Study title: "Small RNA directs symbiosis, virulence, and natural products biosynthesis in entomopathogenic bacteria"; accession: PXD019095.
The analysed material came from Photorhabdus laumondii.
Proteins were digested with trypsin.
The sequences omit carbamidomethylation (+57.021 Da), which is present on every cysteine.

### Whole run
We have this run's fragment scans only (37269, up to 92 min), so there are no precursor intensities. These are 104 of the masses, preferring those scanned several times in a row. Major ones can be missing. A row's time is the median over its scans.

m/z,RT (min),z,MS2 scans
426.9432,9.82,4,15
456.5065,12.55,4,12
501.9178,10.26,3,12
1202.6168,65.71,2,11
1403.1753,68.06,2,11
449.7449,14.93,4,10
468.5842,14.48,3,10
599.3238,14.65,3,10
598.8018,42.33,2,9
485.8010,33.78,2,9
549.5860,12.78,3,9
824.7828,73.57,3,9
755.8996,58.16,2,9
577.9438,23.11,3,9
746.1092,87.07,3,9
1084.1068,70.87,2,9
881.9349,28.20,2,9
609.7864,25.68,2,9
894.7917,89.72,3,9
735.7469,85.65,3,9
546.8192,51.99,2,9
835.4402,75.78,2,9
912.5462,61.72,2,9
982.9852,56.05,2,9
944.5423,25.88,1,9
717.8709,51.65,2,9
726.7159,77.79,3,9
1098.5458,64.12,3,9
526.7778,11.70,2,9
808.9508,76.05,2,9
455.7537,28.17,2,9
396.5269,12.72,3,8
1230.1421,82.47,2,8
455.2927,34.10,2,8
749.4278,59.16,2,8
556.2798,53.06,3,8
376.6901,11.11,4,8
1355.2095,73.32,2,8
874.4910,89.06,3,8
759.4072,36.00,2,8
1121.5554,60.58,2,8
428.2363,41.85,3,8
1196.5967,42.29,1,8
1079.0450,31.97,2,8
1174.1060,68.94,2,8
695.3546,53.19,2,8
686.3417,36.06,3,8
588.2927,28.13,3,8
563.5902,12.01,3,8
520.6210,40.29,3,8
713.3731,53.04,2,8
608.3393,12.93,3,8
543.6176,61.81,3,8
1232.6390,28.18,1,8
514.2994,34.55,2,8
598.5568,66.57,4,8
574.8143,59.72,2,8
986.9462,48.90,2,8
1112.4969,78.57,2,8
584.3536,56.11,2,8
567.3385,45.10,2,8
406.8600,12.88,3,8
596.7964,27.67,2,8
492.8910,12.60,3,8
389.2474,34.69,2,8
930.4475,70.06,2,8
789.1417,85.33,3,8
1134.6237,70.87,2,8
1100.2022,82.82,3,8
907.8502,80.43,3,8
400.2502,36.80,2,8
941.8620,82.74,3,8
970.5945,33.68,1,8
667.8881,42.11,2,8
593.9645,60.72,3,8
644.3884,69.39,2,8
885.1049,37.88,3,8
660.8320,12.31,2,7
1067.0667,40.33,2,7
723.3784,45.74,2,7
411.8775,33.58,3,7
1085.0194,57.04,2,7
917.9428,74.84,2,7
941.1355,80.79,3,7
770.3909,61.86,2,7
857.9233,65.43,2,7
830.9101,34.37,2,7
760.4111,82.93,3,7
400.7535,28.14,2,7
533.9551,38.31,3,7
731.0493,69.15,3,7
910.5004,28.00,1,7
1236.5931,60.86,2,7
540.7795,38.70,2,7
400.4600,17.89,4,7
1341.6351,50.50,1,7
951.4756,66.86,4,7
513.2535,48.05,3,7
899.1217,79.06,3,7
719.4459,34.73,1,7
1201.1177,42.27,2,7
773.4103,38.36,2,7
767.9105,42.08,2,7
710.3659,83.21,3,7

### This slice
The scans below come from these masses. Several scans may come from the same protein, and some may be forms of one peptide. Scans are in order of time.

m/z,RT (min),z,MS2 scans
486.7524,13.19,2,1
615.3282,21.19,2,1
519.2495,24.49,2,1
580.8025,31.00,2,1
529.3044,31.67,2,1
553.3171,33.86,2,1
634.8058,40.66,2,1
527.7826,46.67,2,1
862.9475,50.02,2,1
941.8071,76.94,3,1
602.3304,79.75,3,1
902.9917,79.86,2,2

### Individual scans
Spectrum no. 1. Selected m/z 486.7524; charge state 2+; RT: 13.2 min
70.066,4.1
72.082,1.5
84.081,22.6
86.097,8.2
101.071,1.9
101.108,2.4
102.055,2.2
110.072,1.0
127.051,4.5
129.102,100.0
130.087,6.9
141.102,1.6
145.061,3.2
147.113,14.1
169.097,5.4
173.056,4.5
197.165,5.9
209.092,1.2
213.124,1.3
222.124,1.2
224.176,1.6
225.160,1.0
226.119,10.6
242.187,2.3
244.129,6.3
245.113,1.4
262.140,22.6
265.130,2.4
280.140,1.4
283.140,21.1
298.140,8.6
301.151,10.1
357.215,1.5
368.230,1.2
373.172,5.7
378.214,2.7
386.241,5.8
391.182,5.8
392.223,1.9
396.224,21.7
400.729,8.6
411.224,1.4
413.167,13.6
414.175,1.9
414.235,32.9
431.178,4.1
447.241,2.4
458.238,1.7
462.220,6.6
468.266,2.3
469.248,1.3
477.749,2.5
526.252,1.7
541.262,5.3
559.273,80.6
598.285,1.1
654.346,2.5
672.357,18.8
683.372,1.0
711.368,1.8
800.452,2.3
Peptide call: no confident match

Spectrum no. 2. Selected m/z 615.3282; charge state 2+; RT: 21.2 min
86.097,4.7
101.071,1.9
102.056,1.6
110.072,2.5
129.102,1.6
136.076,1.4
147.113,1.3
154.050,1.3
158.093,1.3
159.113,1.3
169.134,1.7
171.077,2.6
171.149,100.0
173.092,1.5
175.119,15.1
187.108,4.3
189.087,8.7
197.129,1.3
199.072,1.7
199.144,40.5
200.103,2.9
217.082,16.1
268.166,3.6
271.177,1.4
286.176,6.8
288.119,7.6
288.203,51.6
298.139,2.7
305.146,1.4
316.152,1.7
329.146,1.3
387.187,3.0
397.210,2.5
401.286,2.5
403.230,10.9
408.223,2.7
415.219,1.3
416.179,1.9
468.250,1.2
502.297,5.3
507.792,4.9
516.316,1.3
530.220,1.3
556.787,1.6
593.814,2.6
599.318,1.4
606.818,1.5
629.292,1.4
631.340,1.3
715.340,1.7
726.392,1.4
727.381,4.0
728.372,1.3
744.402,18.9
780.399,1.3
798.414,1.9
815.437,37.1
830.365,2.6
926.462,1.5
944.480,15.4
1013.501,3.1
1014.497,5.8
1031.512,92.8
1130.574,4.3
Peptide call: VVSEAQNVDIR, almost certain, 99%
Source protein: tRNA sulfurtransferase (thiI, Q7N0J9)
Peak assignments: 175.119 y1, 288.203 y2, 403.230 y3, 502.297 y4, 744.402 y6, 815.437 y7, 408.223 y7++, 944.480 y8, 1031.512 y9, 1130.574 y10, 199.144 b2, 286.176 b3, 415.219 b4, 158.093 y1-NH3, 271.177 y2-NH3, 599.318 y5-NH3, 726.392 y6-H2O, 727.381 y6-NH3, 798.414 y7-NH3, 926.462 y8-H2O, 1013.501 y9-H2O, 556.787 y10-H2O++, 268.166 b3-H2O, 397.210 b4-H2O, 468.250 b5-H2O, 171.149 a2, 606.818 precursor-NH3++, 159.113 int(VS-CO), 187.108 int(VS), 189.087 int(SE-CO), 199.072 int(SE-H2O), 200.103 int(AQ), 217.082 int(SE), 288.119 int(SEA), 298.139 int(VSE-H2O), 316.152 int(VSE), 329.146 int(EAQ), 387.187 int(VSEA), 416.179 int(SEAQ), 86.097 immonium L/I, 101.071 immonium Q, 102.056 immonium E, 728.372 y6-NH3 M+1

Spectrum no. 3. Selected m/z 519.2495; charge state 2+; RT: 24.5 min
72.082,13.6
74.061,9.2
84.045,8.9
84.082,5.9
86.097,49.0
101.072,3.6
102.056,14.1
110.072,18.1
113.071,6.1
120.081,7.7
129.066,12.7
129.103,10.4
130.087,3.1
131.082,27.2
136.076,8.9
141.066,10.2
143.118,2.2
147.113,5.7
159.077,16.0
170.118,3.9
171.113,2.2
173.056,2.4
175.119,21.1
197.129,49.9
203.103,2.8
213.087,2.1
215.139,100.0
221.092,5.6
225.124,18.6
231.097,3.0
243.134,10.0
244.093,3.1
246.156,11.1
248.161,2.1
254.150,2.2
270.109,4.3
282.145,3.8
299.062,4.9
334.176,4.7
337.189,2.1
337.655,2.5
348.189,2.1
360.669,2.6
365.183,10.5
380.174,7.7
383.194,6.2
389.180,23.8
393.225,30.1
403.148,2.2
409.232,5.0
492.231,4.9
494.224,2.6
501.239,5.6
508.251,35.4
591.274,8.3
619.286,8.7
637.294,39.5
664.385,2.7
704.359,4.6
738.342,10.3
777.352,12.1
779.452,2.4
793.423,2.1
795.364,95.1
Peptide call: EIGTEDFAR, almost certain, 99%
Source protein: tRNA sulfurtransferase (thiI, Q7N0J9)
Peak assignments: 175.119 y1, 246.156 y2, 393.225 y3, 508.251 y4, 637.294 y5, 738.342 y6, 795.364 y7, 243.134 b2, 619.286 y5-H2O, 360.669 y6-H2O++, 777.352 y7-H2O, 389.180 y7-H2O++, 225.124 b2-H2O, 282.145 b3-H2O, 383.194 b4-H2O, 102.056 a1, 215.139 a2, 131.082 int(GT-CO), 141.066 int(GT-H2O), 143.118 int(IG-CO), 159.077 int(GT), 171.113 int(IG), 203.103 int(TE-CO), 213.087 int(TE-H2O), 231.097 int(TE), 403.148 int(GTED), 74.061 immonium T, 84.045 immonium E-H2O, 86.097 immonium L/I, 120.081 immonium F

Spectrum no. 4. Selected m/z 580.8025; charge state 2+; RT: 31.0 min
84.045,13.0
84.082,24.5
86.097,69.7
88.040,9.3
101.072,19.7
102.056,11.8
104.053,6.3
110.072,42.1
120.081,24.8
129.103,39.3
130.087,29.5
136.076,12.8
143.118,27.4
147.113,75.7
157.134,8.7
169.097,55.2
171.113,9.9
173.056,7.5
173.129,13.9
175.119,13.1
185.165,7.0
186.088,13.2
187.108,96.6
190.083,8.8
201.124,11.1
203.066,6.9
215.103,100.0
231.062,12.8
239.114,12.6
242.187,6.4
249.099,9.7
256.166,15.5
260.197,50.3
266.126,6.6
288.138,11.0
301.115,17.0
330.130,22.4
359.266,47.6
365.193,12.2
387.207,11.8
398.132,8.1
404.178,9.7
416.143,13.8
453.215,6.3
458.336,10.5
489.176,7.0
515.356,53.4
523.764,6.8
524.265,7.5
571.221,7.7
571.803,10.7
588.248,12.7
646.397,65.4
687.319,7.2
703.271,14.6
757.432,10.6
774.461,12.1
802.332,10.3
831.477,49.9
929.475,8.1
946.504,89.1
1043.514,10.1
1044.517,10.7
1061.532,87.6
Peptide call: VDDGQMGVVLK, almost certain, 99%
Source protein: tRNA sulfurtransferase (thiI, Q7N0J9)
Peak assignments: 147.113 y1, 260.197 y2, 359.266 y3, 458.336 y4, 515.356 y5, 646.397 y6, 774.461 y7, 831.477 y8, 946.504 y9, 1061.532 y10, 215.103 b2, 330.130 b3, 703.271 b7, 129.103 y1-H2O, 130.087 y1-NH3, 242.187 y2-H2O, 757.432 y7-NH3, 929.475 y9-NH3, 1043.514 y10-H2O, 187.108 a2, 571.803 precursor-H2O++, 173.056 int(DG), 186.088 int(GQ), 203.066 int(DD-CO), 231.062 int(DD), 256.166 int(GVV), 288.138 int(MGV), 301.115 int(DGQ), 387.207 int(MGVV), 416.143 int(DDGQ), 84.045 immonium Q-NH3, 84.082 immonium K-NH3, 86.097 immonium L/I, 88.040 immonium D, 101.072 immonium Q, 104.053 immonium M, 1044.517 y10-H2O M+1

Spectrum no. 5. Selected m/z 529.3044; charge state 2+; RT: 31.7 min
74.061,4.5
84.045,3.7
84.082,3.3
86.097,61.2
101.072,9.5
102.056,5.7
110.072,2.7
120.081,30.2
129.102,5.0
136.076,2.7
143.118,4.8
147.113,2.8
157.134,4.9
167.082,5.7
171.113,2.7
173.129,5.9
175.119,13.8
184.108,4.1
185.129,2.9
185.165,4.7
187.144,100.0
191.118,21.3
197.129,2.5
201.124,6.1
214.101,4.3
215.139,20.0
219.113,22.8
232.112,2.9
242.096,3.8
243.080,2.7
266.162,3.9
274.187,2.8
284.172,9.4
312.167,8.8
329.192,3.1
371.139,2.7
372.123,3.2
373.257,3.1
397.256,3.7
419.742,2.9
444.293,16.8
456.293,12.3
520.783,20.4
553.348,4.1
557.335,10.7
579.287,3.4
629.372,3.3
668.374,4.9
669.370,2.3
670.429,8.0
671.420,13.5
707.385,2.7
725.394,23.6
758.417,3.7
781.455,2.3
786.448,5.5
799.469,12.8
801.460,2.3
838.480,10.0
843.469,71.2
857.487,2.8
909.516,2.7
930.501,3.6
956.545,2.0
Peptide call: TLGDNIAVVR, almost certain, 99%
Source protein: tRNA sulfurtransferase (thiI, Q7N0J9)
Peak assignments: 175.119 y1, 274.187 y2, 373.257 y3, 444.293 y4, 671.420 y6, 786.448 y7, 843.469 y8, 956.545 y9, 215.139 b2, 197.129 b2-H2O, 74.061 a1, 187.144 a2, 143.118 int(LG-CO), 157.134 int(IA-CO), 171.113 int(LG), 185.129 int(IA), 86.097 immonium L/I
Probable second peptide in the scan: QMEITPAIR [z=2] - 456.293 y4, 557.335 y5, 670.429 y6, 799.469 y7, 930.501 y8

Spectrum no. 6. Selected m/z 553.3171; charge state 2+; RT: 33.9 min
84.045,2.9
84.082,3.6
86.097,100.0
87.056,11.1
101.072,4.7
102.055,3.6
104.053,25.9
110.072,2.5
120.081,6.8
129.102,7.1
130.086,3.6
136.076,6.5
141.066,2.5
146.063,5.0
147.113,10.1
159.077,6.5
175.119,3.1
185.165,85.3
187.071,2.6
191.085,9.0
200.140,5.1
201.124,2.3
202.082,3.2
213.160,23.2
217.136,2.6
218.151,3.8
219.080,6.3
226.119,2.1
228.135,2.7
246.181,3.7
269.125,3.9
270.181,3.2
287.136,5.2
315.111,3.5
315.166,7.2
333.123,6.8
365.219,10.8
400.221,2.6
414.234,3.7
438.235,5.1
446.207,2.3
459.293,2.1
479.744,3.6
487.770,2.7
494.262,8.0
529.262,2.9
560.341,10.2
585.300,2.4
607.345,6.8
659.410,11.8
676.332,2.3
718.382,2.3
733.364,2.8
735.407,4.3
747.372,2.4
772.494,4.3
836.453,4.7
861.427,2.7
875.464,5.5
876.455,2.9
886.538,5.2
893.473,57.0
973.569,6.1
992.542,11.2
Peptide call: no confident match
A peptide near this m/z would explain some peaks: MSNLVTNVVK [z=2] - 147.113 y1, 219.080 b2, 246.181 y2, 333.123 b3, 446.207 b4, 459.293 y4, 560.341 y5, 659.410 y6, 772.494 y7, 886.538 y8, 973.569 y9

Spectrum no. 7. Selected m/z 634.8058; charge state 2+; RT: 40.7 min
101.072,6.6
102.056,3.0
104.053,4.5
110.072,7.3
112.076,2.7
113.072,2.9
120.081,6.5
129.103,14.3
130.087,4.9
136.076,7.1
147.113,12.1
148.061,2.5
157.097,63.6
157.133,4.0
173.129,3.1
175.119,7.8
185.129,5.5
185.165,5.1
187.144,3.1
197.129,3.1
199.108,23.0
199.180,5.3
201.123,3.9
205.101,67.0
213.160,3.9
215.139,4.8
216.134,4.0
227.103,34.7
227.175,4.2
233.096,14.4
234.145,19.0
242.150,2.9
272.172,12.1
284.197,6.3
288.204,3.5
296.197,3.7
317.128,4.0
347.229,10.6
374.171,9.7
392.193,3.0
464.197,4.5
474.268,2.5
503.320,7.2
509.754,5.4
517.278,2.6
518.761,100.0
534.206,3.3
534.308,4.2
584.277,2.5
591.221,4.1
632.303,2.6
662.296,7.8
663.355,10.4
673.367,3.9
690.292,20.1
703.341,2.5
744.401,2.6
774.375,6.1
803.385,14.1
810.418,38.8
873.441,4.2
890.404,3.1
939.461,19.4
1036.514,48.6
Peptide call: TMPEFCGVISK, almost certain, 99%
Source protein: tRNA sulfurtransferase (thiI, Q7N0J9)
Peak assignments: 147.113 y1, 234.145 y2, 347.229 y3, 503.320 y5, 663.355 y6, 810.418 y7, 939.461 y8, 1036.514 y9, 518.761 y9++, 584.277 y10++, 233.096 b2, 129.103 y1-H2O, 130.087 y1-NH3, 216.134 y2-H2O, 509.754 y9-H2O++, 205.101 a2, 157.097 int(GV), 173.129 int(IS-CO), 185.165 int(VI-CO), 199.108 int(PE-CO), 201.123 int(IS), 213.160 int(VI), 227.103 int(PE), 317.128 int(CGV), 374.171 int(PEF), 464.197 int(FCGV), 534.206 int(PEFC), 591.221 int(PEFCG), 690.292 int(PEFCGV), 102.056 immonium E, 104.053 immonium M, 120.081 immonium F

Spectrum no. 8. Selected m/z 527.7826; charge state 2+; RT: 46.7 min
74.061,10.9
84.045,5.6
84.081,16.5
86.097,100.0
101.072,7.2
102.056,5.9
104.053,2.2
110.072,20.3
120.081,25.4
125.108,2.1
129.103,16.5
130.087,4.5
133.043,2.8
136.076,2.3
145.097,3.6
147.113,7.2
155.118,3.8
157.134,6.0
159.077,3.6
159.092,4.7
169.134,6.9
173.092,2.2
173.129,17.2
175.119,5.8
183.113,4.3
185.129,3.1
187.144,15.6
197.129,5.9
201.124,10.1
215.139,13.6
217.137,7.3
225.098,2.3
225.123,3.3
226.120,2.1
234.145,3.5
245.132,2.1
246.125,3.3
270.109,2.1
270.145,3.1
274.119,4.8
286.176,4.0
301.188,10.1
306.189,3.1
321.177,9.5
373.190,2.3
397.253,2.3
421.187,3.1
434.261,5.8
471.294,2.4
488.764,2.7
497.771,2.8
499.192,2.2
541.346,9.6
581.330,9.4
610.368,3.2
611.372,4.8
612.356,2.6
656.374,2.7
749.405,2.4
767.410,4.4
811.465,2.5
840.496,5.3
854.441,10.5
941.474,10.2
Peptide call: LSSWFLSSK, almost certain, 99%
Source protein: DUF4279 domain-containing protein (GPY51_22660, A0A6L9JUZ7)
Peak assignments: 147.113 y1, 234.145 y2, 321.177 y3, 434.261 y4, 581.330 y5, 767.410 y6, 854.441 y7, 941.474 y8, 201.124 b2, 129.103 y1-H2O, 130.087 y1-NH3, 749.405 y6-H2O, 183.113 b2-H2O, 270.145 b3-H2O, 173.129 a2, 246.125 int(SW-CO), 274.119 int(SW), 421.187 int(SWF), 84.081 immonium K-NH3, 86.097 immonium L/I, 120.081 immonium F, 159.092 immonium W

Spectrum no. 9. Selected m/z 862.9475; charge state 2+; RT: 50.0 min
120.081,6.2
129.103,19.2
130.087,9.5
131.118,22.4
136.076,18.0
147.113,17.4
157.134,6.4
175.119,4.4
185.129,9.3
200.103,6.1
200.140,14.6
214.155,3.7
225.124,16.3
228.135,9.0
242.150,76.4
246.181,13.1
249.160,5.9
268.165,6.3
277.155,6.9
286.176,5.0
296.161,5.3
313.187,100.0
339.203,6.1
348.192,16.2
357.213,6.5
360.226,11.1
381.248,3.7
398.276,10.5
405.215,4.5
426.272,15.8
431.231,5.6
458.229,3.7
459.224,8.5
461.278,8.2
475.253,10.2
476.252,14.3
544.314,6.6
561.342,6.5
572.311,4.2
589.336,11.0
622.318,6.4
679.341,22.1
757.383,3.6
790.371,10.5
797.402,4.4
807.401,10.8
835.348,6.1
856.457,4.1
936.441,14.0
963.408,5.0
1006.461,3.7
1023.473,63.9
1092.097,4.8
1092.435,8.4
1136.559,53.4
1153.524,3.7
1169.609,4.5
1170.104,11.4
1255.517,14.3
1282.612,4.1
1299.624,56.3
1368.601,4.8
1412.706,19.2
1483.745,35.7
Peptide call: LQALYLSEQGFDNVK, almost certain, 99%
Source protein: tRNA sulfurtransferase (thiI, Q7N0J9)
Peak assignments: 147.113 y1, 246.181 y2, 360.226 y3, 475.253 y4, 622.318 y5, 679.341 y6, 807.401 y7, 936.441 y8, 1023.473 y9, 1136.559 y10, 1299.624 y11, 1412.706 y12, 1483.745 y13, 242.150 b2, 313.187 b3, 426.272 b4, 589.336 b5, 129.103 y1-H2O, 130.087 y1-NH3, 458.229 y4-NH3, 790.371 y7-NH3, 797.402 y14-H2O++, 225.124 b2-NH3, 296.161 b3-NH3, 572.311 b5-NH3, 214.155 a2, 398.276 a4, 561.342 a5, 157.134 int(AL-CO), 185.129 int(AL), 200.103 int(QA), 249.160 int(LY-CO), 277.155 int(LY), 348.192 int(ALY), 461.278 int(ALYL), 476.252 int(QALY), 120.081 immonium F, 136.076 immonium Y

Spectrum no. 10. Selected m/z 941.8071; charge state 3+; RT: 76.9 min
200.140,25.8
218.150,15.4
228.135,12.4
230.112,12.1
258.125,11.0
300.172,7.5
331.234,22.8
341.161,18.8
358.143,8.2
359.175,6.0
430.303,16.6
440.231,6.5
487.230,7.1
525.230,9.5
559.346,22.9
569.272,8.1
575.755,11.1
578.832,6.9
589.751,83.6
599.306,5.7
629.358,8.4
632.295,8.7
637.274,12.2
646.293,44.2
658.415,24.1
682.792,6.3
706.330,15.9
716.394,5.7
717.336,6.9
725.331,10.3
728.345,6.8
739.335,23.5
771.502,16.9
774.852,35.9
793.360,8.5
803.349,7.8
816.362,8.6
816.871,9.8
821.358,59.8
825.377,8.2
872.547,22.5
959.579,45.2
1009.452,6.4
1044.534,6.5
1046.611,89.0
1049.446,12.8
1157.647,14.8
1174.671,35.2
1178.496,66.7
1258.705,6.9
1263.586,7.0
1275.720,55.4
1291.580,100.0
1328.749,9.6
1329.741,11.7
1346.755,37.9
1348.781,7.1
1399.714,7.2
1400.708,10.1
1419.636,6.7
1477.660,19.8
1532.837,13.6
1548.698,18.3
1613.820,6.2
Peptide call: unassigned

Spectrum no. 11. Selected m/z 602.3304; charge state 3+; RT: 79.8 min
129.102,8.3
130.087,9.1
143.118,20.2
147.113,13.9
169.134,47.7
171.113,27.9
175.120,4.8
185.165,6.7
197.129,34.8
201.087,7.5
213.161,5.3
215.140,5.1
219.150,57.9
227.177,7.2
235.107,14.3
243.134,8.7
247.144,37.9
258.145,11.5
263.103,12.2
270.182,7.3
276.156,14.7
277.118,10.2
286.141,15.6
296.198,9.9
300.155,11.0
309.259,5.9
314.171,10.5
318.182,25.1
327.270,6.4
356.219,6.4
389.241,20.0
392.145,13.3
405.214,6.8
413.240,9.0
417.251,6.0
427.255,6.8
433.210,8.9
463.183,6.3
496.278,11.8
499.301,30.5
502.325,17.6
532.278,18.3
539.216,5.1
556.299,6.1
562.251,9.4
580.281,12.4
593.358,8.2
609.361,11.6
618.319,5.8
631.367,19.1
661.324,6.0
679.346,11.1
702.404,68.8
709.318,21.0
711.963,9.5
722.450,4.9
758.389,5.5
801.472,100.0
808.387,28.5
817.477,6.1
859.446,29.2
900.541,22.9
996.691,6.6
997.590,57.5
Peptide call: FVAVDFEPVVAEILEK, almost certain, 99%
Source protein: tRNA sulfurtransferase (thiI, Q7N0J9)
Peak assignments: 147.113 y1, 276.156 y2, 389.241 y3, 502.325 y4, 631.367 y5, 702.404 y6, 801.472 y7, 900.541 y8, 997.590 y9, 499.301 y9++, 247.144 b2, 318.182 b3, 417.251 b4, 532.278 b5, 679.346 b6, 808.387 b7, 129.102 y1-H2O, 130.087 y1-NH3, 258.145 y2-H2O, 219.150 a2, 143.118 int(VA-CO), 169.134 int(PV-CO), 171.113 int(VA), 197.129 int(PV), 201.087 int(AE), 215.140 int(EI-CO), 227.177 int(IL), 235.107 int(DF-CO), 243.134 int(EI), 263.103 int(DF), 270.182 int(VAV), 277.118 int(FE), 286.141 int(AVD), 296.198 int(PVV), 300.155 int(VAE), 314.171 int(AEI), 356.219 int(EIL), 392.145 int(DFE), 413.240 int(VAEI), 427.255 int(AEIL), 433.210 int(AVDF), 496.278 int(PVVAE), 609.361 int(PVVAEI)

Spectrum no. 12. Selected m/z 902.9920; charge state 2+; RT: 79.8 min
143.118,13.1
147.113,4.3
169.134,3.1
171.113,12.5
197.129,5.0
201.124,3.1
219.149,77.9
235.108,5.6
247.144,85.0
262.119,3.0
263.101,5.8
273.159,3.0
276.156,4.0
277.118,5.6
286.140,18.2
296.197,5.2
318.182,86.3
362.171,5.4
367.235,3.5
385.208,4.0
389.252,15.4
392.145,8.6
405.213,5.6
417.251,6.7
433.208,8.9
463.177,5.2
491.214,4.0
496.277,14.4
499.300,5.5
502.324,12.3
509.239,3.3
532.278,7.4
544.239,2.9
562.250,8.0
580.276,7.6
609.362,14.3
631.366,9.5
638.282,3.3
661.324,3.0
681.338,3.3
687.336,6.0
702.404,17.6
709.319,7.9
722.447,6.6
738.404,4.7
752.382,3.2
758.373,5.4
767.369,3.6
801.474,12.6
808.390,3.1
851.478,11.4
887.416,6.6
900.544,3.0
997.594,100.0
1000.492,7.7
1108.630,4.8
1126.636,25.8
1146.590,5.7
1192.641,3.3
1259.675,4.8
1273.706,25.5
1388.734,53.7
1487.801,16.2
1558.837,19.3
Same neutral mass as scan 11, at another charge and at about the same time. Shared peaks include scan 11's y2, y4, y5, y6, y7, y8, y9 and y9++.
Peptide call: FVAVDFEPVVAEILEK, almost certain, 99%
Source protein: tRNA sulfurtransferase (thiI, Q7N0J9)
Peak assignments: 147.113 y1, 276.156 y2, 502.324 y4, 631.366 y5, 702.404 y6, 801.474 y7, 900.544 y8, 997.594 y9, 499.300 y9++, 1126.636 y10, 1273.706 y11, 1388.734 y12, 1487.801 y13, 1558.837 y14, 247.144 b2, 318.182 b3, 417.251 b4, 532.278 b5, 808.390 b7, 1108.630 y10-H2O, 219.149 a2, 389.252 a4, 143.118 int(VA-CO), 169.134 int(PV-CO), 171.113 int(VA), 197.129 int(PV), 235.108 int(DF-CO), 263.101 int(DF), 277.118 int(FE), 286.140 int(AVD), 296.197 int(PVV), 362.171 int(VDF), 367.235 int(PVVA), 385.208 int(VAVD), 392.145 int(DFE), 433.208 int(AVDF), 491.214 int(VDFE), 496.277 int(PVVAE), 609.362 int(PVVAEI)

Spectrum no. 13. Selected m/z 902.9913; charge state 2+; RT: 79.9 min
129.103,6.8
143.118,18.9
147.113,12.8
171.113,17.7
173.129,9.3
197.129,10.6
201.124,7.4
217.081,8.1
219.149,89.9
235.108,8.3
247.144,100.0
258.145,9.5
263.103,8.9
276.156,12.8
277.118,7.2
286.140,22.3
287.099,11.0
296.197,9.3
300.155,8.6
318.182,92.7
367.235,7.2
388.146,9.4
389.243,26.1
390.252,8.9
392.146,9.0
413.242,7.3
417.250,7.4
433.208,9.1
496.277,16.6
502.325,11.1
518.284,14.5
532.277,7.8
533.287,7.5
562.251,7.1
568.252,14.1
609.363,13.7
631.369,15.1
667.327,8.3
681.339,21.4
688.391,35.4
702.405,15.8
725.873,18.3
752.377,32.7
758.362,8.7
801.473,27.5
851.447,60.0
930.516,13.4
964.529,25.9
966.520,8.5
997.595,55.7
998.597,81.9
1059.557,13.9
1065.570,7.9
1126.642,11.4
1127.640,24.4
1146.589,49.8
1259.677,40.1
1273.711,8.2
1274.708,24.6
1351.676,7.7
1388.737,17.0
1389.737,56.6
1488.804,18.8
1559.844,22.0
The same neutral mass as scan 11, at another charge and at about the same time. Shared peaks include scan 11's y1, y2, y3, y4, y5, y6, y7 and y9.
Peptide call: FVAVDFEPVVAEILEK, almost certain, 99%
Source protein: tRNA sulfurtransferase (thiI, Q7N0J9)
Peak assignments: 147.113 y1, 276.156 y2, 389.243 y3, 502.325 y4, 631.369 y5, 702.405 y6, 801.473 y7, 997.595 y9, 1126.642 y10, 1273.711 y11, 1388.737 y12, 247.144 b2, 318.182 b3, 417.250 b4, 532.277 b5, 129.103 y1-H2O, 258.145 y2-H2O, 219.149 a2, 286.140 int(AVD), 296.197 int(PVV), 300.155 int(VAE), 367.235 int(PVVA), 392.146 int(DFE), 413.242 int(VAEI), 433.208 int(AVDF), 496.277 int(PVVAE), 609.363 int(PVVAEI), 390.252 y3 M+1

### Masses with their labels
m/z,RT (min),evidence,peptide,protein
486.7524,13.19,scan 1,not assigned,-
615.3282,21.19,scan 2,VVSEAQNVDIR,thiI
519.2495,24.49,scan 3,EIGTEDFAR,thiI
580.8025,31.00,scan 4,VDDGQMGVVLK,thiI
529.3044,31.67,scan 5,TLGDNIAVVR,thiI
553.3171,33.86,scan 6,not assigned,-
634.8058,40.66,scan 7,TMPEFCGVISK,thiI
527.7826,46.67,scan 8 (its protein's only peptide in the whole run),LSSWFLSSK,DUF4279 domain-containing protein (A0A6L9JUZ7) (rests on one peptide)
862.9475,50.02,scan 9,LQALYLSEQGFDNVK,thiI
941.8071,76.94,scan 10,not assigned,-
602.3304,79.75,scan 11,FVAVDFEPVVAEILEK,thiI
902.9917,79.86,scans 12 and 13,FVAVDFEPVVAEILEK,thiI

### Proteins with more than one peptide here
- Scans 2, 3, 4, 5, 7, 9, 11, 12 and 13: 7 peptides of tRNA sulfurtransferase (thiI, Q7N0J9). These scans cover residues 36-45, 239-265, 330-349, 375-385 and 464-478 of its 482 residues.